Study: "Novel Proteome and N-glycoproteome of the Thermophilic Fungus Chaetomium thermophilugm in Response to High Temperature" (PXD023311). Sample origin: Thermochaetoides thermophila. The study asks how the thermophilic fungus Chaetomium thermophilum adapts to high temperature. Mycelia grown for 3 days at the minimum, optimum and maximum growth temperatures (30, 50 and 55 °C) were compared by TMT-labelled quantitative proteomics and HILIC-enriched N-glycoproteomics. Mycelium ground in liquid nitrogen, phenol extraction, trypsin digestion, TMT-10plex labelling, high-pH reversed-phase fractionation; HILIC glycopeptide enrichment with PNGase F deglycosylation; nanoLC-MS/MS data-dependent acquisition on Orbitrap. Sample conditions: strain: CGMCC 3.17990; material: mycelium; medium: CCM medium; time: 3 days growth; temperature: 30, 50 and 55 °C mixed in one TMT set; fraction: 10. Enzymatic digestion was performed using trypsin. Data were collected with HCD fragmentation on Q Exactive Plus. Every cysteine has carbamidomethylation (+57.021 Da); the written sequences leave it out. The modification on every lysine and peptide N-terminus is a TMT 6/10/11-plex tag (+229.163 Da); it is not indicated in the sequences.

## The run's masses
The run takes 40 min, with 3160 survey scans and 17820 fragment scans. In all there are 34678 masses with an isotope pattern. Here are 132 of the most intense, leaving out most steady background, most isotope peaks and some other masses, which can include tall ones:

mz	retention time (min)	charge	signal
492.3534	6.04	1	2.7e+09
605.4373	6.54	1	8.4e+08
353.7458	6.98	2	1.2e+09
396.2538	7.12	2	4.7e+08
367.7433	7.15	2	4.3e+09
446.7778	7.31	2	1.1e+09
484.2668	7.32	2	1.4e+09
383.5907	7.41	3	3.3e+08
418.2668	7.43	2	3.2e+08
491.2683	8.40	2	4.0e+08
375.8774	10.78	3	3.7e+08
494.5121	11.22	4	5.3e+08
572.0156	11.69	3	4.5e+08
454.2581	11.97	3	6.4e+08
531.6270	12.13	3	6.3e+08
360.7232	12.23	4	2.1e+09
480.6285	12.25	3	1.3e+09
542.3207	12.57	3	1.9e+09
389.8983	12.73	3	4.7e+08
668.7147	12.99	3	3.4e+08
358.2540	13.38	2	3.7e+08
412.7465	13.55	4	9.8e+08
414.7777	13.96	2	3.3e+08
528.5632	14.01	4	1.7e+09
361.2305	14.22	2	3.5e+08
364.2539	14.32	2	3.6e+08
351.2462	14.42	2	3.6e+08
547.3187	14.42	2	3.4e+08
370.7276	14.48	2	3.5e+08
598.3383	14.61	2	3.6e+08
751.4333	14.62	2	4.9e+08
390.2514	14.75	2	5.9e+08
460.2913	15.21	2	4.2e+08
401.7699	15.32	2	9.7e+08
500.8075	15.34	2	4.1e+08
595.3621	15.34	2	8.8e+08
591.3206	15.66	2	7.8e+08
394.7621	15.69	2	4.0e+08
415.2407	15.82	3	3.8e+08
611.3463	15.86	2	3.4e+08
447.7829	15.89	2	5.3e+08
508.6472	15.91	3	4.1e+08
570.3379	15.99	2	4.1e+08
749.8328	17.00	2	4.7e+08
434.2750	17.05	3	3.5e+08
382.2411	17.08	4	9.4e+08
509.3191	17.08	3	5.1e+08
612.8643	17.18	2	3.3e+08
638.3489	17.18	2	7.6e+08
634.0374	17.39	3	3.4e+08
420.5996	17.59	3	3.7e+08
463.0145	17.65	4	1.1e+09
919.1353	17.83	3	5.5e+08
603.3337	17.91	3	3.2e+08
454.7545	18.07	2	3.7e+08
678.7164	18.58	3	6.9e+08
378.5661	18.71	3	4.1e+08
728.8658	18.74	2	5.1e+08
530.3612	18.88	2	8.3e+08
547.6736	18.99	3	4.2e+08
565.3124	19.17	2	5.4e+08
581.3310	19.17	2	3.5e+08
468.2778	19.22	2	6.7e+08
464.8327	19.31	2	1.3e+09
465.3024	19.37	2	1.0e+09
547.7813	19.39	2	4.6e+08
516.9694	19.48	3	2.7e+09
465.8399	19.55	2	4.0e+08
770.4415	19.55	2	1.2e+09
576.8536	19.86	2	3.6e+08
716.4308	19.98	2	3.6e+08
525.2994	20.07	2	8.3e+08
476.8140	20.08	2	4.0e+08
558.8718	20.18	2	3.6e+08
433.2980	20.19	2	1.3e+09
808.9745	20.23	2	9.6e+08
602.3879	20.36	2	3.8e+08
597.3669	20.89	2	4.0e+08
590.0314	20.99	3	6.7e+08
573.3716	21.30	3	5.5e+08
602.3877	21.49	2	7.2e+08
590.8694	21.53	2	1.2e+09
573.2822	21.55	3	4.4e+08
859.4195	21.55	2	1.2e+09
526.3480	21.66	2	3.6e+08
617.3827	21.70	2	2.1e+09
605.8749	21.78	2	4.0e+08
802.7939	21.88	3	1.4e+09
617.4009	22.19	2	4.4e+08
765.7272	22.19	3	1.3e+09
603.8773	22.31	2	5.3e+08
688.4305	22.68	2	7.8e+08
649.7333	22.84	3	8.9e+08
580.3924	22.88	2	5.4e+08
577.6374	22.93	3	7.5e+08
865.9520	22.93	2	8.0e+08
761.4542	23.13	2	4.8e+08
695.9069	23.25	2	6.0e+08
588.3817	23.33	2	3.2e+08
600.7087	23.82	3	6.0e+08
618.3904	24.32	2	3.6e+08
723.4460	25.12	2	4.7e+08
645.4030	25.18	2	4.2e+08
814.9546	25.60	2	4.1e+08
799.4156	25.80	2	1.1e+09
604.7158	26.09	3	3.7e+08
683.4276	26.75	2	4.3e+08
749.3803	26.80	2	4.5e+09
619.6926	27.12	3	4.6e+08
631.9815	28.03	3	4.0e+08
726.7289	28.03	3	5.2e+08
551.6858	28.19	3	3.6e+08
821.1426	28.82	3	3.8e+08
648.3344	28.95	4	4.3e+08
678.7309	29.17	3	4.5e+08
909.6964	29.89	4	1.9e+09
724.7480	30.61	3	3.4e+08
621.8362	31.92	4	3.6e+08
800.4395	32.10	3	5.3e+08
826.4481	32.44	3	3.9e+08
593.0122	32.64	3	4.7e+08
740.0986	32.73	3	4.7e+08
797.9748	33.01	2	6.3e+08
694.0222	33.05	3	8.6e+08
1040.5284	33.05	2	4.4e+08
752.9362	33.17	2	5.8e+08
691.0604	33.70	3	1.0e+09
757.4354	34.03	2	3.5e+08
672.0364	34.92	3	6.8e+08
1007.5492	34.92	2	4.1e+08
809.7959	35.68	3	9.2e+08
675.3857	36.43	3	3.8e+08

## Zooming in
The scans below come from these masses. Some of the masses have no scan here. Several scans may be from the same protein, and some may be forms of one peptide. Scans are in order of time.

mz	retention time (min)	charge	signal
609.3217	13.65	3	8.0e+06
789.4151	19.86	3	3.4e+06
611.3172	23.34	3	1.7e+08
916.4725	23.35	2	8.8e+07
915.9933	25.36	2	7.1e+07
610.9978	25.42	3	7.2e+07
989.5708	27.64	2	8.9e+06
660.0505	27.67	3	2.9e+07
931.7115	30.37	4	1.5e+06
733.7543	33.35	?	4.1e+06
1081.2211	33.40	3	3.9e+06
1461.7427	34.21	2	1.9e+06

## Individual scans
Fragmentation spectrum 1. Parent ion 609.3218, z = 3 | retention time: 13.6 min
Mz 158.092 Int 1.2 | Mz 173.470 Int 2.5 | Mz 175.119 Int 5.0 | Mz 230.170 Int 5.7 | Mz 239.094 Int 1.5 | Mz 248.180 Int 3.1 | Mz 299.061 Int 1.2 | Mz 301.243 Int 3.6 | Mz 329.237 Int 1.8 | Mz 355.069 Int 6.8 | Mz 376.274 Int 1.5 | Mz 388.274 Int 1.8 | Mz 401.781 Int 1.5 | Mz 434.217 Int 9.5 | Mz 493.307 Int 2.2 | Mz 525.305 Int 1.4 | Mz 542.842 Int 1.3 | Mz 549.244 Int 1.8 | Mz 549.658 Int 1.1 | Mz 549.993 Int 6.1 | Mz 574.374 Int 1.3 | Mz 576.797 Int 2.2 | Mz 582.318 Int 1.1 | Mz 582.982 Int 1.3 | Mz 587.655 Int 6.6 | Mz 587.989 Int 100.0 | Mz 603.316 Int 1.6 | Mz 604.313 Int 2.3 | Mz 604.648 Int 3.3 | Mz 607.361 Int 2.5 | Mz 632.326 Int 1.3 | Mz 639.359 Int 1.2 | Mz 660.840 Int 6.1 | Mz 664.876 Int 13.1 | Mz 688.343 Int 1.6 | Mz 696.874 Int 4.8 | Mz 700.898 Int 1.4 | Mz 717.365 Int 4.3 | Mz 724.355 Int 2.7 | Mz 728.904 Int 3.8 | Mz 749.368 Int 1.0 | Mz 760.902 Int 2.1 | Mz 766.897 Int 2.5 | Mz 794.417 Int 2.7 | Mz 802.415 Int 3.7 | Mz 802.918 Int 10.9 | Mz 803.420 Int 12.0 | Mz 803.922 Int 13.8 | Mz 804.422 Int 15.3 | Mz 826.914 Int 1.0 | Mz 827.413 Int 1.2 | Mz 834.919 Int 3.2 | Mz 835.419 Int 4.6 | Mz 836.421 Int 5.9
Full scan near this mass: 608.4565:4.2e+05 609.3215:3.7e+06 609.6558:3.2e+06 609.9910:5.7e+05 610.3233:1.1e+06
Ions assigned:
  587.989 p-CH4SO(3+)
  434.217 y3
  230.170 intact tag
  175.119 y1
  696.874 b8(2+)
  717.365 y10-CH4SO(2+)
  301.243 a1
  760.902 b9(2+)
  329.237 b1
  388.274 a2
  549.244 y4
  603.316 p-H2O(3+)
  525.305 b5(2+)
  632.326 y8(2+)
  158.092 y1-NH3
  639.359 b7(2+)
  749.368 y10(2+)
Suggested sequence: VSM[Oxidation]KEVEDQMR
Estimated confidence: fairly confident
Source protein: Tubulin beta chain (CTHT_0041050, G0SA54, Chaetomium thermophilum)

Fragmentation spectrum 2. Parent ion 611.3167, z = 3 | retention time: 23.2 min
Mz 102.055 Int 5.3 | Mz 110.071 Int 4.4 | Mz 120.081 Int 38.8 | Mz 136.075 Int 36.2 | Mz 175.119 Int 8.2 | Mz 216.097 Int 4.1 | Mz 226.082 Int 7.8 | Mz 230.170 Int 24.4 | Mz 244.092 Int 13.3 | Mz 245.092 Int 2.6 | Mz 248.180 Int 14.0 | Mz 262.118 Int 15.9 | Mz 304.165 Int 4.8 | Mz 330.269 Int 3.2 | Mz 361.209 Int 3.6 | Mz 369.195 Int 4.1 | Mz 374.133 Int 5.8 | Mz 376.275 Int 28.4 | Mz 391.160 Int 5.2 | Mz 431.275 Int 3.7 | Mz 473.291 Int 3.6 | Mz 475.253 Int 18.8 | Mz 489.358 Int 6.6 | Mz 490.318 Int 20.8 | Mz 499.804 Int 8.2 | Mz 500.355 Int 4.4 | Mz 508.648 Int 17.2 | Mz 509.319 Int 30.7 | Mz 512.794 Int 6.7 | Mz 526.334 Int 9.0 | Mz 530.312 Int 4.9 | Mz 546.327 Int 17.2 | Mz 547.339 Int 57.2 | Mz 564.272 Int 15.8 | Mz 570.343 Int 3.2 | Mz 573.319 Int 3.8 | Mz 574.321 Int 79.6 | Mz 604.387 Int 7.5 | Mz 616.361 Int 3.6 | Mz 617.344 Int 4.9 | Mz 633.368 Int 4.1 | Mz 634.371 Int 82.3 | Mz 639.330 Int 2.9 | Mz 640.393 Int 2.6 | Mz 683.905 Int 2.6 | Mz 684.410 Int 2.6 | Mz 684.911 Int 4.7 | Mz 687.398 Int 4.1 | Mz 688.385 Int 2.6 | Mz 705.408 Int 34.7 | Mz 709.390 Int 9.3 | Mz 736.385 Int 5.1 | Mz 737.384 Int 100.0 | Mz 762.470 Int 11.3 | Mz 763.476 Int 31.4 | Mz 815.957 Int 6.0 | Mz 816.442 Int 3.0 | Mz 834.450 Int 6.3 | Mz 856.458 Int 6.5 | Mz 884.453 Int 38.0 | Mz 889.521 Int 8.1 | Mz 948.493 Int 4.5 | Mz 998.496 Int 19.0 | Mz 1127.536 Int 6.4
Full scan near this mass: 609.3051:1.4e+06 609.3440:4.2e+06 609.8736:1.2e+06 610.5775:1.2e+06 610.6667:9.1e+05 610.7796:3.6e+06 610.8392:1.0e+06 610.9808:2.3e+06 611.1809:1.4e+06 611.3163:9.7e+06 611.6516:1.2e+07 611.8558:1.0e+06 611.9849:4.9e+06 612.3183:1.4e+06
Ions assigned:
  737.384 b4
  634.371 y4
  574.321 b3
  547.339 y3
  120.081 imm. F
  884.453 b5
  136.075 imm. Y
  705.408 y5
  376.275 y1
  230.170 intact tag
  490.318 y2
  998.496 b6
  475.253 b2
  546.327 a3
  262.118 int FN
  244.092 int NE
  709.390 a4
  226.082 int NE-H2O
  856.458 a5
  1127.536 b7
  834.450 y6
  102.055 imm. E
  391.160 int FNE
  530.312 y3-NH3
  617.344 y4-NH3
  948.493 y7
  687.398 y5-H2O
  216.097 int ASG
  473.291 y2-NH3
  361.209 b1
  616.361 y4-H2O
  816.442 y6-H2O
  688.385 y5-NH3
Suggested sequence: MNVYFNEASGNK
Estimated confidence: confident
Source protein: Tubulin beta chain (CTHT_0041050, G0SA54, Chaetomium thermophilum)

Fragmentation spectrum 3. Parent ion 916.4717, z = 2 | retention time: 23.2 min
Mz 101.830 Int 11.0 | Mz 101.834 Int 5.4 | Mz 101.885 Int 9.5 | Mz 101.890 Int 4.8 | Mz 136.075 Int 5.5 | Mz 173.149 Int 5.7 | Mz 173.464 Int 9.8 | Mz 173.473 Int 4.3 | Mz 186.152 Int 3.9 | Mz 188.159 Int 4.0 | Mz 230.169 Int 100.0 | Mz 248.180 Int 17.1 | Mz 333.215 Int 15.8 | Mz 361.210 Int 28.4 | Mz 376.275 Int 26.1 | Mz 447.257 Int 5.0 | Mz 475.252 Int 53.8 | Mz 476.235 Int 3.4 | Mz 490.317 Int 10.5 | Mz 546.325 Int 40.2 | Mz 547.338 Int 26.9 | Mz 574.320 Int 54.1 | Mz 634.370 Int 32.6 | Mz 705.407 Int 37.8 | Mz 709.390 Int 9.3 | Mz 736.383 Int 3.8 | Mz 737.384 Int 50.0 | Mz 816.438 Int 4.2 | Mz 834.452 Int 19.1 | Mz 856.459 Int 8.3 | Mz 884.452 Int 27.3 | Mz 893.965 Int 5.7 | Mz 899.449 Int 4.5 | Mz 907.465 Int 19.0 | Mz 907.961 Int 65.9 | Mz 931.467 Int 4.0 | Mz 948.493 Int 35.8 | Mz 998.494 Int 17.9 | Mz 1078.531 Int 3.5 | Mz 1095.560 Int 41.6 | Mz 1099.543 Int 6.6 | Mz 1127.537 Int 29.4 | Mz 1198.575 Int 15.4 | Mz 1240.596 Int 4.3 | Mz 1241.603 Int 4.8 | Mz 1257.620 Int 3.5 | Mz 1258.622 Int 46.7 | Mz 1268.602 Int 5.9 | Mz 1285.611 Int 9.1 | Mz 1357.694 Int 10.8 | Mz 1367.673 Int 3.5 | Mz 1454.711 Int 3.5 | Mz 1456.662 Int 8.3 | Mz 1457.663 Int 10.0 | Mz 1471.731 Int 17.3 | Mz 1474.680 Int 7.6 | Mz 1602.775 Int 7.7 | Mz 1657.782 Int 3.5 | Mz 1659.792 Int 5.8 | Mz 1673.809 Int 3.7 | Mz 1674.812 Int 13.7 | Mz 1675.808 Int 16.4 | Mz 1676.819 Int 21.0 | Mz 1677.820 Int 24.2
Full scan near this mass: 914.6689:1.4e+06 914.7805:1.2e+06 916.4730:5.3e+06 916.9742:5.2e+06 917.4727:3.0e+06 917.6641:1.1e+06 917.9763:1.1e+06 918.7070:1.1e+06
The same neutral mass as scan 2, in a different charge state and at about the same time. Shared peaks include that scan's b7, y1, y2, y3, y4, y5, y6 and y7.
Ions assigned:
  230.169 intact tag
  907.961 p-NH3(2+)
  574.320 b3
  475.252 b2
  737.384 b4
  1258.622 y9
  1095.560 y8
  546.325 a3
  705.407 y5
  948.493 y7
  634.370 y4
  1127.537 b7
  361.210 b1
  884.452 b5
  547.338 y3
  376.275 y1
  834.452 y6
  907.465 p-H2O(2+)
  998.494 b6
  1471.731 y11
  333.215 a1
  1198.575 b8
  1357.694 y10
  490.317 y2
  1457.663 b11 iso1
  709.390 a4
  1285.611 b9
  1456.662 b11
  856.459 a5
  1099.543 a7
  136.075 imm. Y
  447.257 a2
  1241.603 y9-NH3
  816.438 y6-H2O
  931.467 y7-NH3
  1454.711 y11-NH3
  1078.531 y8-NH3
Suggested sequence: MNVYFNEASGNK
Estimated confidence: confident
Source protein: Tubulin beta chain (CTHT_0041050, G0SA54, Chaetomium thermophilum)

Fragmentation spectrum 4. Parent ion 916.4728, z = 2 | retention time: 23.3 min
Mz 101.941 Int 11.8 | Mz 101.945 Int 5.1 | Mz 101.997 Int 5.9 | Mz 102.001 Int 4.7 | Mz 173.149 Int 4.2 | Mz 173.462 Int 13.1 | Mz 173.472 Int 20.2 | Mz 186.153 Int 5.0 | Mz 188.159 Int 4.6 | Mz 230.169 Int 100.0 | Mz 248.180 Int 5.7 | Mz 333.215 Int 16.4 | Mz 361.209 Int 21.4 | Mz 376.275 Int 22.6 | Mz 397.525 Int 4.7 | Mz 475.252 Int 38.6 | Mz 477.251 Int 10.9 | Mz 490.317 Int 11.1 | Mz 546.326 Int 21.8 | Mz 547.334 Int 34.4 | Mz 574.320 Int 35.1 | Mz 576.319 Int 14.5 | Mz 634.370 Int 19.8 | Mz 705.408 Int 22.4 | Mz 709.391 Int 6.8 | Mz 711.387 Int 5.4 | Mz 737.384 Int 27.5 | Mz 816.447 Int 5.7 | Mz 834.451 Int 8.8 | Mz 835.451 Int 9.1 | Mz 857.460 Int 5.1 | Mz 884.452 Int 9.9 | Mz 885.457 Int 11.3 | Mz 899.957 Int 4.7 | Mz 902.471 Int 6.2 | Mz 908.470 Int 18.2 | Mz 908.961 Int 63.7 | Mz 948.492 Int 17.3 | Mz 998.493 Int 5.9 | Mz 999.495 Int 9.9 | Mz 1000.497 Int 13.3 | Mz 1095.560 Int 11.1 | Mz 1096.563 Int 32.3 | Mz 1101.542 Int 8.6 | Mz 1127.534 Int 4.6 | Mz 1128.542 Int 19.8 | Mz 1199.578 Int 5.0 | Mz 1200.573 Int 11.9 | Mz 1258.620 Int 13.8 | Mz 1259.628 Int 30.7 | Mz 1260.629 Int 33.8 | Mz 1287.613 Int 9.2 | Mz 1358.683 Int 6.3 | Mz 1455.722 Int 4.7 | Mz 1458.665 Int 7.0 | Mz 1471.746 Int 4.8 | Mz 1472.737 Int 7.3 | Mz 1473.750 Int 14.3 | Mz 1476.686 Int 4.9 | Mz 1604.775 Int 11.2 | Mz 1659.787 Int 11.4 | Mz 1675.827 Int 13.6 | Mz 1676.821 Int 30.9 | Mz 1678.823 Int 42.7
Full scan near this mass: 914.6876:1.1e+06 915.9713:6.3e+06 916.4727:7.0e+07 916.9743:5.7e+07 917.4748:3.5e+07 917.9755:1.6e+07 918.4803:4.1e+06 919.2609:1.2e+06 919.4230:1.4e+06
Same precursor as scan 3 and at about the same time. Recurring here: scan 3's y2, y3, y4, y5, y6, y7, y8 and y9.
Ions assigned:
  230.169 intact tag
  475.252 b2
  574.320 b3
  547.334 y3
  737.384 b4
  376.275 y1
  705.408 y5
  546.326 a3
  361.209 b1
  634.370 y4
  948.492 y7
  333.215 a1
  1258.620 y9
  1095.560 y8
  490.317 y2
  884.452 b5
  835.451 y6 iso1
  834.451 y6
  709.391 a4
  998.493 b6
  1127.534 b7
Suggested sequence: MNVYFNEASGNK
Estimated confidence: confident
Source protein: Tubulin beta chain (CTHT_0041050, G0SA54, Chaetomium thermophilum)

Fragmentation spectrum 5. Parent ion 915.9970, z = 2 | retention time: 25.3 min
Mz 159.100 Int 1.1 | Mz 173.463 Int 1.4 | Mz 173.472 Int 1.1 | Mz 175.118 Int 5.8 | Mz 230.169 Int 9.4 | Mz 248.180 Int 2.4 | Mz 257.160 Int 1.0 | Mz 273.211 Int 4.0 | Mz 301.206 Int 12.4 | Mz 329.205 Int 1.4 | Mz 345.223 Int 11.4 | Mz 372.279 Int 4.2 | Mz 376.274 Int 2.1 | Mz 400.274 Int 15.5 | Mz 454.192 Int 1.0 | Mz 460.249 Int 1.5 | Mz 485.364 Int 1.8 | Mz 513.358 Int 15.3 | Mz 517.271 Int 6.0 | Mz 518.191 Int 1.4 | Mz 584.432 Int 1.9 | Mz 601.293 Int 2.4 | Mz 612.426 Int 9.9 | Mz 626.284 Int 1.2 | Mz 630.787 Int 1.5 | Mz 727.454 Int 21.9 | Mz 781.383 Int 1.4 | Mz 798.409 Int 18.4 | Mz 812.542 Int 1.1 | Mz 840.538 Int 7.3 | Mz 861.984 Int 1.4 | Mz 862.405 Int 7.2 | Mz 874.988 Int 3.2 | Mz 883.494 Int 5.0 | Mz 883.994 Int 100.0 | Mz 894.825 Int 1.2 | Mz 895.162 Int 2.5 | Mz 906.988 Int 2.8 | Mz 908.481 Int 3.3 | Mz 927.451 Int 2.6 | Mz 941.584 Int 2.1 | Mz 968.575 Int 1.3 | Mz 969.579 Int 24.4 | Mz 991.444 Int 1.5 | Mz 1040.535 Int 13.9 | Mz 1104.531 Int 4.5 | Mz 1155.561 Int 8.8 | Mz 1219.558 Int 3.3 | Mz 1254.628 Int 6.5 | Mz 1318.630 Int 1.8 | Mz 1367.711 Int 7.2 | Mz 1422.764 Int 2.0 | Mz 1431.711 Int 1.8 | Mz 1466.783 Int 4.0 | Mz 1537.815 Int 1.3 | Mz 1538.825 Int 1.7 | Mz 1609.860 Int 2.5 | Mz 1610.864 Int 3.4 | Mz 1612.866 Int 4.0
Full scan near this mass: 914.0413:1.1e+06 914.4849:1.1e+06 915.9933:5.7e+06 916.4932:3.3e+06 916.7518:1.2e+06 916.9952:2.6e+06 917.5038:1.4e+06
Ions assigned:
  883.994 p-CH4SO(2+)
  969.579 b7
  727.454 b5
  798.409 y8-CH4SO
  400.274 b2
  513.358 b3
  1040.535 y10-CH4SO
  301.206 b1
  345.223 y3
  612.426 b4
  230.169 intact tag
  1155.561 y11-CH4SO
  840.538 b6
  1367.711 y13-CH4SO
  862.405 y8
  1254.628 y12-CH4SO
  175.118 y1
  1104.531 y10
  372.279 a2
  1466.783 y14-CH4SO
  273.211 a1
  1219.558 y11
  906.988 p-H2O(2+)
  927.451 y9-CH4SO
  941.584 a7
  1422.764 b12-CH4SO
  584.432 a4
  1318.630 y12
  485.364 a3
  1431.711 y13
  460.249 y4
  991.444 y9
  518.191 int PGTM[Oxidation]D
  812.542 a6
  257.160 y2-NH3
Suggested sequence: AVLVDLEPGTM[Oxidation]DAVR
Estimated confidence: confident
Source protein: Tubulin beta chain (CTHT_0041050, G0SA54, Chaetomium thermophilum)

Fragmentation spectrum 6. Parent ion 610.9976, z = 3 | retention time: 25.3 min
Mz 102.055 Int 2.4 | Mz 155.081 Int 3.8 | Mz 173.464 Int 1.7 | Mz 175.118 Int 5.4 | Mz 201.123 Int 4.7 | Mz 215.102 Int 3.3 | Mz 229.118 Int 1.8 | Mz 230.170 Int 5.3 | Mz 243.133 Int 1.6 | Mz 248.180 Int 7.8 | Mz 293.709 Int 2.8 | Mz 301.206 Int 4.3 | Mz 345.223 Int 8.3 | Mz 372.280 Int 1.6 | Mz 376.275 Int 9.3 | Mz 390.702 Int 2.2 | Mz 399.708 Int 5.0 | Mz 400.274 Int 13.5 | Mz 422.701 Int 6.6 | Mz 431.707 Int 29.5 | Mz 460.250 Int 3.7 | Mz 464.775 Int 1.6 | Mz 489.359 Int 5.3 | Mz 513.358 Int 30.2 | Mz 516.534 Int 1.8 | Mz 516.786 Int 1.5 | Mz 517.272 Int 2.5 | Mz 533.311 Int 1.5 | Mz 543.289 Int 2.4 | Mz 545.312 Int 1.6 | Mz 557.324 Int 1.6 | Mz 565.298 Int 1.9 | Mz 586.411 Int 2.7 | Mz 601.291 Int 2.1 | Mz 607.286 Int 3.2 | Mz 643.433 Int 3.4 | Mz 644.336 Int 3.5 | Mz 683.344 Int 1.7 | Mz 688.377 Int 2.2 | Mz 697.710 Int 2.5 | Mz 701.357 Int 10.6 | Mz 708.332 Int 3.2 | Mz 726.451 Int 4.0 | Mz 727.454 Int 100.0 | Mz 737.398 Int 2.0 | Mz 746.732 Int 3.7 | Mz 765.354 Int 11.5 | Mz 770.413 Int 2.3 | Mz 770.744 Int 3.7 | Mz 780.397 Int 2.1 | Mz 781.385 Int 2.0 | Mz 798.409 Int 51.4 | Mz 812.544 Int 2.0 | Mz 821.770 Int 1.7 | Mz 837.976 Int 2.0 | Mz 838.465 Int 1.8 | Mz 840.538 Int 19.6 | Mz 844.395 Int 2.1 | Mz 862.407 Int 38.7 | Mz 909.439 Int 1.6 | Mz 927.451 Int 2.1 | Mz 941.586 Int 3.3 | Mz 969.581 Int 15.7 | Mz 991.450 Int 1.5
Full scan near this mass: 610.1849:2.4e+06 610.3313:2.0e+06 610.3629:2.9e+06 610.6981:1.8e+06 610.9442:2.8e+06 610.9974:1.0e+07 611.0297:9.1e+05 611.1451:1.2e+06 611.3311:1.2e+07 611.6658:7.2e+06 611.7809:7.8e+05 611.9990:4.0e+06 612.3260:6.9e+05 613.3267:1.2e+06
The same neutral mass as scan 5, in a different charge state and at about the same time. Recurring here: that scan's b5, b6, b7, y1, y3, y4, y8 and y9.
Ions assigned:
  727.454 b5
  798.409 y8-CH4SO
  862.407 y8
  513.358 b3
  431.707 y8(2+)
  840.538 b6
  969.581 b7
  400.274 b2
  765.354 y7
  701.357 y7-CH4SO
  345.223 y3
  422.701 y8-H2O(2+)
  175.118 y1
  230.170 intact tag
  399.708 y8-CH4SO(2+)
  201.123 int DL-CO
  301.206 b1
  155.081 int PG
  460.250 y4
  644.336 y6-CH4SO
  941.586 a7
  215.102 int VD
  607.286 y5
  708.332 y6
  543.289 y5-CH4SO
  102.055 imm. E
  927.451 y9-CH4SO
  844.395 y8-H2O
  812.544 a6
  229.118 int DL
  243.133 int LE
  372.280 a2
  991.450 y9
Suggested sequence: AVLVDLEPGTM[Oxidation]DAVR
Estimated confidence: confident
Source protein: Tubulin beta chain (CTHT_0041050, G0SA54, Chaetomium thermophilum)

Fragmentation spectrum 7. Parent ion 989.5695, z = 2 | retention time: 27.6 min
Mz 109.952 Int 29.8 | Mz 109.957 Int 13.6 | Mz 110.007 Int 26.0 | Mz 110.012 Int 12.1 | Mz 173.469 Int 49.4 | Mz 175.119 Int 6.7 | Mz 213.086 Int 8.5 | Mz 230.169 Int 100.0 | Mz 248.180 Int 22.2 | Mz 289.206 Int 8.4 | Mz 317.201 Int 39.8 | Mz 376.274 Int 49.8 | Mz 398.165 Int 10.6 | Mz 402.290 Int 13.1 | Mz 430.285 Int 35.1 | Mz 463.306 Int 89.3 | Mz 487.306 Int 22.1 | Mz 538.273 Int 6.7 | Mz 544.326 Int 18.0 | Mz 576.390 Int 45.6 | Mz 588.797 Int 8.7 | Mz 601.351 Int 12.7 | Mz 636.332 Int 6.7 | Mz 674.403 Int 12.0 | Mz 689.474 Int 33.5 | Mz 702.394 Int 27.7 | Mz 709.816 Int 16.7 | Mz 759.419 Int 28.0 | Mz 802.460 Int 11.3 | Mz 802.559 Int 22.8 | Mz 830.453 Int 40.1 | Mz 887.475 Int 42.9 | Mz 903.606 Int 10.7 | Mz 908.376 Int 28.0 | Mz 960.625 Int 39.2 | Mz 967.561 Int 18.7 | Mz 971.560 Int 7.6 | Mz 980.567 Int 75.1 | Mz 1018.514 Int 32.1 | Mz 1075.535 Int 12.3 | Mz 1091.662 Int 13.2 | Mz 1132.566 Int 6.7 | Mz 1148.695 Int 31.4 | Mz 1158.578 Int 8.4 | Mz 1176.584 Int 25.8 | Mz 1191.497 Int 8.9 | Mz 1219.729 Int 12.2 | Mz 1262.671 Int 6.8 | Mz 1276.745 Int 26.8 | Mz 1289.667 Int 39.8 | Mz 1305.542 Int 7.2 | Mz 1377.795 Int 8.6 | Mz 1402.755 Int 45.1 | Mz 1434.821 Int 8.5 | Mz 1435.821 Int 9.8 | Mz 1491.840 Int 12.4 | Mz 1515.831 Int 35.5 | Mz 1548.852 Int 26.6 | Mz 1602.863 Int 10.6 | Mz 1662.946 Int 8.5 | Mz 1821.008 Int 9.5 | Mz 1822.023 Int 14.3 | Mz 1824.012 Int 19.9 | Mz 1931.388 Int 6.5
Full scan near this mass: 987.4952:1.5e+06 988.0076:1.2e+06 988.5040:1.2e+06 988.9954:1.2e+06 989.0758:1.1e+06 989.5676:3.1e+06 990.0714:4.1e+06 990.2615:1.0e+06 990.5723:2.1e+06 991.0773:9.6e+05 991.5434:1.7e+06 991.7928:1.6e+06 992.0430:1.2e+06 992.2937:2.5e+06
Ions assigned:
  230.169 intact tag
  463.306 y2
  980.567 p-H2O(2+)
  376.274 y1
  576.390 y3
  1402.755 b14
  887.475 b9
  830.453 b8
  1289.667 b13
  317.201 b1
  960.625 y7
  1515.831 b15
  430.285 b2
  689.474 y4
  1018.514 b10
  1148.695 y9
  759.419 b7
  702.394 b6
  1276.745 y11
  1548.852 y15
  1176.584 b12
  802.559 y5
  487.306 b3
  544.326 b4
  1091.662 y8
  402.290 a2
  601.351 b5
  1491.840 y14
  1075.535 b11
  1219.729 y10
  674.403 a6
  802.460 a8
  903.606 y6
  1602.863 b16
  1435.821 y13 iso1
  1377.795 y12
  1434.821 y13
  289.206 a1
  1158.578 b12-H2O
Suggested sequence: SLGGGTGAGMGTLLISK
Estimated confidence: confident
Source protein: Tubulin beta chain (CTHT_0041050, G0SA54, Chaetomium thermophilum)

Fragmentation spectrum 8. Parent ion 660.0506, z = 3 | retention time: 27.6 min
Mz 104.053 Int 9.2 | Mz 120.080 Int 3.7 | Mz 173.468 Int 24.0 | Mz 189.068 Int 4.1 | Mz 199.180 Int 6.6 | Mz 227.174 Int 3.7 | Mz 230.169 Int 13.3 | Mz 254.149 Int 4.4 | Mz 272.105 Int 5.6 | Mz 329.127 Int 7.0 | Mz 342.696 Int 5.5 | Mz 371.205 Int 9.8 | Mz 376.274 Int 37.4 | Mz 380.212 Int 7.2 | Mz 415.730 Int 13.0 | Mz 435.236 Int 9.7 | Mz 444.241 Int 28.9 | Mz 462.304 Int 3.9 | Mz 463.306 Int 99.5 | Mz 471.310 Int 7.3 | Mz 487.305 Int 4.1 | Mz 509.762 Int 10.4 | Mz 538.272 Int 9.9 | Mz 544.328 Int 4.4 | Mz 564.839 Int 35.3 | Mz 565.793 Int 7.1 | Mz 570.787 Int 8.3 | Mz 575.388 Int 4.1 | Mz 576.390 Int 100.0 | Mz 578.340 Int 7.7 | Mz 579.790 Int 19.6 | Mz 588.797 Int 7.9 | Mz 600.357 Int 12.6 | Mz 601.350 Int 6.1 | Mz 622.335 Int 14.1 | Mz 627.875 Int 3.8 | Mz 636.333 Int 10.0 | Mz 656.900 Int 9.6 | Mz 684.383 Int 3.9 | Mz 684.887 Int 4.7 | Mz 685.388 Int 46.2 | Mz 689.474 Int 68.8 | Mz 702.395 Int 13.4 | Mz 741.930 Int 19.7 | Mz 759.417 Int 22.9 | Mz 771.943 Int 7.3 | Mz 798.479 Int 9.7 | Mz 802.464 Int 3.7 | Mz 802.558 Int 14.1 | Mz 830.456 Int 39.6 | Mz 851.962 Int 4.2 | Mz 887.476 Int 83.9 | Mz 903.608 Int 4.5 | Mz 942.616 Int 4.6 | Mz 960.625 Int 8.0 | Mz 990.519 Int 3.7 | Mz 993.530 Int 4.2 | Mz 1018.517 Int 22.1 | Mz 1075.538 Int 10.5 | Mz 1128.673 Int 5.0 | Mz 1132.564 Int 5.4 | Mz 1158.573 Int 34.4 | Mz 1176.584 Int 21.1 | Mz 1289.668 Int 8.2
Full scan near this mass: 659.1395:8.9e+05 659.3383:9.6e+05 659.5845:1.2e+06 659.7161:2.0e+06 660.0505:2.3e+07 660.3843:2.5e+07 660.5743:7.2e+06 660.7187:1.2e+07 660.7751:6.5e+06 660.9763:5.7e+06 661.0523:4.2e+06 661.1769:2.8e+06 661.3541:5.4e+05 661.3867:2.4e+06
The same neutral mass as scan 7, in a different charge state and at about the same time. Shared peaks include that scan's b13, y1, y2, y3, y4, y5, y6 and y7.
Ions assigned:
  576.390 y3
  463.306 y2
  887.476 b9
  689.474 y4
  830.456 b8
  376.274 y1
  1158.573 b12-H2O
  759.417 b7
  1018.517 b10
  1176.584 b12
  802.558 y5
  702.395 b6
  230.169 intact tag
  1075.538 b11
  104.053 imm. M
  1289.668 b13
  960.625 y7
  199.180 int LL-CO
  601.350 b5
  942.616 y7-H2O
  903.608 y6
  544.328 b4
  189.068 int GM
  487.305 b3
  684.383 b6-H2O
  990.519 a10
  227.174 int LL
  802.464 a8
Suggested sequence: SLGGGTGAGMGTLLISK
Estimated confidence: confident
Source protein: Tubulin beta chain (CTHT_0041050, G0SA54, Chaetomium thermophilum)

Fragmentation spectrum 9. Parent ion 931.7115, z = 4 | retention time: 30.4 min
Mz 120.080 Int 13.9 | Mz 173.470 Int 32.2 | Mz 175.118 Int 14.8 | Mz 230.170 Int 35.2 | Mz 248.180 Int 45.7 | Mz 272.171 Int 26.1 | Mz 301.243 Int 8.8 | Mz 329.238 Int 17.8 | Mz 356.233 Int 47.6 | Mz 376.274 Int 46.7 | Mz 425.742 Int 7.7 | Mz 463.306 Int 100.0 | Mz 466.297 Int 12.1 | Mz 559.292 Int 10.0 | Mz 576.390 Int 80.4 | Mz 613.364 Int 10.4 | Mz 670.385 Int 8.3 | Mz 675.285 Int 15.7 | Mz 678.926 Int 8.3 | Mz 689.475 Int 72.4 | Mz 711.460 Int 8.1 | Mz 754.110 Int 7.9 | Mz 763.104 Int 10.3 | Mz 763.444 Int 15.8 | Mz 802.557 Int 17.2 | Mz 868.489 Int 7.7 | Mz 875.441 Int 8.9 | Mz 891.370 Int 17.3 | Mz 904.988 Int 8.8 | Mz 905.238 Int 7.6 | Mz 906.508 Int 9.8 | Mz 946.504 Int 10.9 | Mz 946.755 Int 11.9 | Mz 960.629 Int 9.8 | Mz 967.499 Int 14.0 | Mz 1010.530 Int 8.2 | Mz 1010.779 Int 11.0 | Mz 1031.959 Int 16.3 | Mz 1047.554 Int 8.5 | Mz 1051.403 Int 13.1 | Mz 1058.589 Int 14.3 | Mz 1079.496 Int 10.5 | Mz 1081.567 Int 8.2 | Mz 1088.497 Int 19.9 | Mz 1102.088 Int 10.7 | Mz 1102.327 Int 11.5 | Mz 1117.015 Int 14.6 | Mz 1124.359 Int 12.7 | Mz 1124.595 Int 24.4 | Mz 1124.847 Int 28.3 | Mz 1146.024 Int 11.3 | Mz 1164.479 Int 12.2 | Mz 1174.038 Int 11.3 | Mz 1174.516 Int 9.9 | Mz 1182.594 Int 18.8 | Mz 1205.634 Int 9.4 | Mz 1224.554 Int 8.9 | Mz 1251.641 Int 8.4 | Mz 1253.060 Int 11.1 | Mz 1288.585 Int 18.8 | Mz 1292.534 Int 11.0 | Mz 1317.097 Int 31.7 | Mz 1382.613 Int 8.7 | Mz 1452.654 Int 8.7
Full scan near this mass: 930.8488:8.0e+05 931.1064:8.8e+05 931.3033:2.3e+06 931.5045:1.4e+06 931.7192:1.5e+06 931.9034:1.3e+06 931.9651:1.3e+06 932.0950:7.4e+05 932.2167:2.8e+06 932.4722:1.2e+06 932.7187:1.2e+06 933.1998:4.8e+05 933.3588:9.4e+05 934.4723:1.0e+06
Against scan 8, this peptide measures about 1745.69 Da heavier. The peaks in common include that scan's y1, y2, y3, y4, y5 and y7.
Ions assigned:
  463.306 y2
  576.390 y3
  689.475 y4
  376.274 y1
  230.170 intact tag
  1317.097 b24(2+)
  1088.497 b17(2+)
  1288.585 b23(2+)
  891.370 b6
  802.557 y5
  1031.959 b16(2+)
  1117.015 b18(2+)
  120.080 imm. F
  1051.403 b7
  1164.479 b8
  1174.038 b20(2+)
  1253.060 b22(2+)
  1292.534 b9
  1079.496 b17-H2O(2+)
  559.292 b3
  960.629 y7
  1224.554 b21(2+)
  1382.613 b25(2+)
  1452.654 b27-H2O(2+)
Suggested sequence: EAEGCDCLQGFQITHSLGGGTGAGMGTLLISK
Estimated confidence: fairly confident
Source protein: Tubulin beta chain (CTHT_0041050, G0SA54, Chaetomium thermophilum)

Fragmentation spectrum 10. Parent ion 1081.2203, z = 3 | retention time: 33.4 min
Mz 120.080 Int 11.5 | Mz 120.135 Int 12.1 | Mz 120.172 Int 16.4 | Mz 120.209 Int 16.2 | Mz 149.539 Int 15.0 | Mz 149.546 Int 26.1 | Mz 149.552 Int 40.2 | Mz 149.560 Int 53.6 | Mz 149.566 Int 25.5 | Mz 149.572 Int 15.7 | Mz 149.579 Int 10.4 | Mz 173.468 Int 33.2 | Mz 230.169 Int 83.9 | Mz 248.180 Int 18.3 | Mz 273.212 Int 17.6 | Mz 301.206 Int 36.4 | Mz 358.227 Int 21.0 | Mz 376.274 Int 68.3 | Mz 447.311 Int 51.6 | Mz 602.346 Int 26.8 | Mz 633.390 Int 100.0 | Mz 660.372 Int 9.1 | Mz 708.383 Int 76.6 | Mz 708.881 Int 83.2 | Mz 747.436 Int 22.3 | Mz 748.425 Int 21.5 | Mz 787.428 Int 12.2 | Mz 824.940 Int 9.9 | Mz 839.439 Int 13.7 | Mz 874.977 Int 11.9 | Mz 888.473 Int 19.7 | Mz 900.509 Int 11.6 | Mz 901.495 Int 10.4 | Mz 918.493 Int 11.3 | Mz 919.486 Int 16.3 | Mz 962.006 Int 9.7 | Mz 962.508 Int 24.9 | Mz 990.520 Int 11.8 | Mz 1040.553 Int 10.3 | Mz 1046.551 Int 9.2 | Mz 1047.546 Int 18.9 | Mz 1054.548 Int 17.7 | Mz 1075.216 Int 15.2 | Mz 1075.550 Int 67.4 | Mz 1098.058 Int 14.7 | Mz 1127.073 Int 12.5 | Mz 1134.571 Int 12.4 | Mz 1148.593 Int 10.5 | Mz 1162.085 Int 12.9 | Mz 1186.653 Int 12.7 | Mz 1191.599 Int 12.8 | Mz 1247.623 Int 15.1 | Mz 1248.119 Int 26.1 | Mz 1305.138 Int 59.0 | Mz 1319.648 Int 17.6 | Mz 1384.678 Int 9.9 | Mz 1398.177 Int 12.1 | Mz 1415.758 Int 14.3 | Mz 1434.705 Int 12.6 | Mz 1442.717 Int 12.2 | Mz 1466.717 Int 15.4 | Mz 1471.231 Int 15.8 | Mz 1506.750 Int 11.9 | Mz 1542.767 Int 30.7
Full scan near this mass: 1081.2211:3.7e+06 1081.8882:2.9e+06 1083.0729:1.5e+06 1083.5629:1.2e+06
Ions assigned:
  633.390 y3
  230.169 intact tag
  708.881 b11(2+) iso1
  708.383 b11(2+)
  376.274 y1
  1075.550 p-NH3(3+)
  1305.138 b23(2+)
  447.311 y2
  301.206 b1
  602.346 b4
  1248.119 b22(2+) iso1
  358.227 b2
  888.473 b14(2+)
  1047.546 y8
  1054.548 b17(2+)
  273.212 a1
  1319.648 y11
  919.486 y6
  1471.231 y25(2+)
  1466.717 y12
  1075.216 p-H2O(3+)
  1247.623 b22(2+)
  1098.058 b18(2+)
  1415.758 b11
  1162.085 b20(2+)
  1186.653 b9-NH3
  1134.571 y9
  787.428 b6
  1442.717 y24(2+)
  1398.177 b24(2+)
  990.520 y7
  900.509 b7
  120.080 imm. F
  962.006 b15(2+)
Suggested sequence: AGPFGQLFRPDNFVFGQSGAGNN[Deamidated]WAK
Estimated confidence: leaning
Other contenders: AGPFGQLFRPDNFVFGQSGAGN[Deamidated]NWAK - doubtful
Source protein: Tubulin beta chain (CTHT_0041050, G0SA54, Chaetomium thermophilum)

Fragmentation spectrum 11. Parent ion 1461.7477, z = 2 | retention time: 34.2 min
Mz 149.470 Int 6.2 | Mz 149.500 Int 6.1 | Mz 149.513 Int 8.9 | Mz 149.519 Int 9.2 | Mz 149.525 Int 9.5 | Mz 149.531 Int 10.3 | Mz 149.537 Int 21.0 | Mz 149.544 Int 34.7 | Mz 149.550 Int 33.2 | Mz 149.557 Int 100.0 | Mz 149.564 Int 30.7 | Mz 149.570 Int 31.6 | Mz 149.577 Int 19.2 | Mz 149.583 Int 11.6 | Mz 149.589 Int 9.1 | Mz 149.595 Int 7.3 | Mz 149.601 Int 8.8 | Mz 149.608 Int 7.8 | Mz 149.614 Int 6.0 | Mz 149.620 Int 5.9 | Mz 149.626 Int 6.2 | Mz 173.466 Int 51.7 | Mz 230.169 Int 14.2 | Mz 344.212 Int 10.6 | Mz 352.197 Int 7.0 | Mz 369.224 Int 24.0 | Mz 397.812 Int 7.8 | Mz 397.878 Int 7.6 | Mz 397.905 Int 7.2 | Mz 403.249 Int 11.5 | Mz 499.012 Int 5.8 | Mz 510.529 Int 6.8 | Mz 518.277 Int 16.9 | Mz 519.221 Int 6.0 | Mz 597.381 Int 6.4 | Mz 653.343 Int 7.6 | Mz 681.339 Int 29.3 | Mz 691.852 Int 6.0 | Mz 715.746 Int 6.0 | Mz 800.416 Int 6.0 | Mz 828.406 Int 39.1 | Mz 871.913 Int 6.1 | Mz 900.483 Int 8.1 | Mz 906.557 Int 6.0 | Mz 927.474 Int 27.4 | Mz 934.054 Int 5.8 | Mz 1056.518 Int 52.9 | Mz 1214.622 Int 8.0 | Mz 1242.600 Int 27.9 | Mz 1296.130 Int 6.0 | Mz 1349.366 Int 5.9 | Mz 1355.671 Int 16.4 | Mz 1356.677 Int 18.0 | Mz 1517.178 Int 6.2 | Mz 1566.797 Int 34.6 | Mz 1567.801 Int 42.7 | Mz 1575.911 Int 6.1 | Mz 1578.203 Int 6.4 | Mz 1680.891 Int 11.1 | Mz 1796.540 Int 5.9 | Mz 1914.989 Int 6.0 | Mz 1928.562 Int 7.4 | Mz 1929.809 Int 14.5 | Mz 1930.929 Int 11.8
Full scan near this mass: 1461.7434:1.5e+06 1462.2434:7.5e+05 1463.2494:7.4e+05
Ions assigned:
  1056.518 b7
  828.406 b5
  681.339 b4
  1242.600 b8
  927.474 b6
  369.224 y3
  1356.677 b9 iso1
  518.277 b3
  1355.671 b9
  230.169 intact tag
  403.249 a2
  344.212 b1
  653.343 a4
  352.197 y3-NH3
  800.416 a5
Suggested sequence: NSSYFVEWIPNNVQTALCSIPPR selected as M+1
Estimated confidence: leaning
Other contenders: NSSYFVEWIPNNVQ[Deamidated]TALCSIPPR - doubtful; NSSYFVEWIPNN[Deamidated]VQTALCSIPPR - doubtful
Source protein: Tubulin beta chain (CTHT_0041050, G0SA54, Chaetomium thermophilum)

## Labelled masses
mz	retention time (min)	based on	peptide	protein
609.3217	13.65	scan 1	VSM[Oxidation]KEVEDQMR	Tubulin beta chain (G0SA54)
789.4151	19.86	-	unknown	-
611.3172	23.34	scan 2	MNVYFNEASGNK	Tubulin beta chain (G0SA54)
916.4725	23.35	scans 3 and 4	MNVYFNEASGNK	Tubulin beta chain (G0SA54)
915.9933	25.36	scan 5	AVLVDLEPGTM[Oxidation]DAVR	Tubulin beta chain (G0SA54)
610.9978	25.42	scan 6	AVLVDLEPGTM[Oxidation]DAVR	Tubulin beta chain (G0SA54)
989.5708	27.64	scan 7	SLGGGTGAGMGTLLISK	Tubulin beta chain (G0SA54)
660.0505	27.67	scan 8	SLGGGTGAGMGTLLISK	Tubulin beta chain (G0SA54)
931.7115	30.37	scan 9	EAEGCDCLQGFQITHSLGGGTGAGMGTLLISK	Tubulin beta chain (G0SA54)
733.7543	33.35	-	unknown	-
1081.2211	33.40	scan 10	AGPFGQLFRPDNFVFGQSGAGNN[Deamidated]WAK (site uncertain)	Tubulin beta chain (G0SA54)
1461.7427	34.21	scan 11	NSSYFVEWIPNNVQTALCSIPPR selected as M+1 (uncertain)	Tubulin beta chain (G0SA54)

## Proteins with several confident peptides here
- Scans 1, 2, 3, 4, 5, 6, 7, 8, 9, 10 and 11: 7 peptides of Tubulin beta chain (CTHT_0041050, G0SA54, Chaetomium thermophilum). These scans cover residues 47-58, 63-103, 123-154, 321-331 and 337-359 of its 447 residues.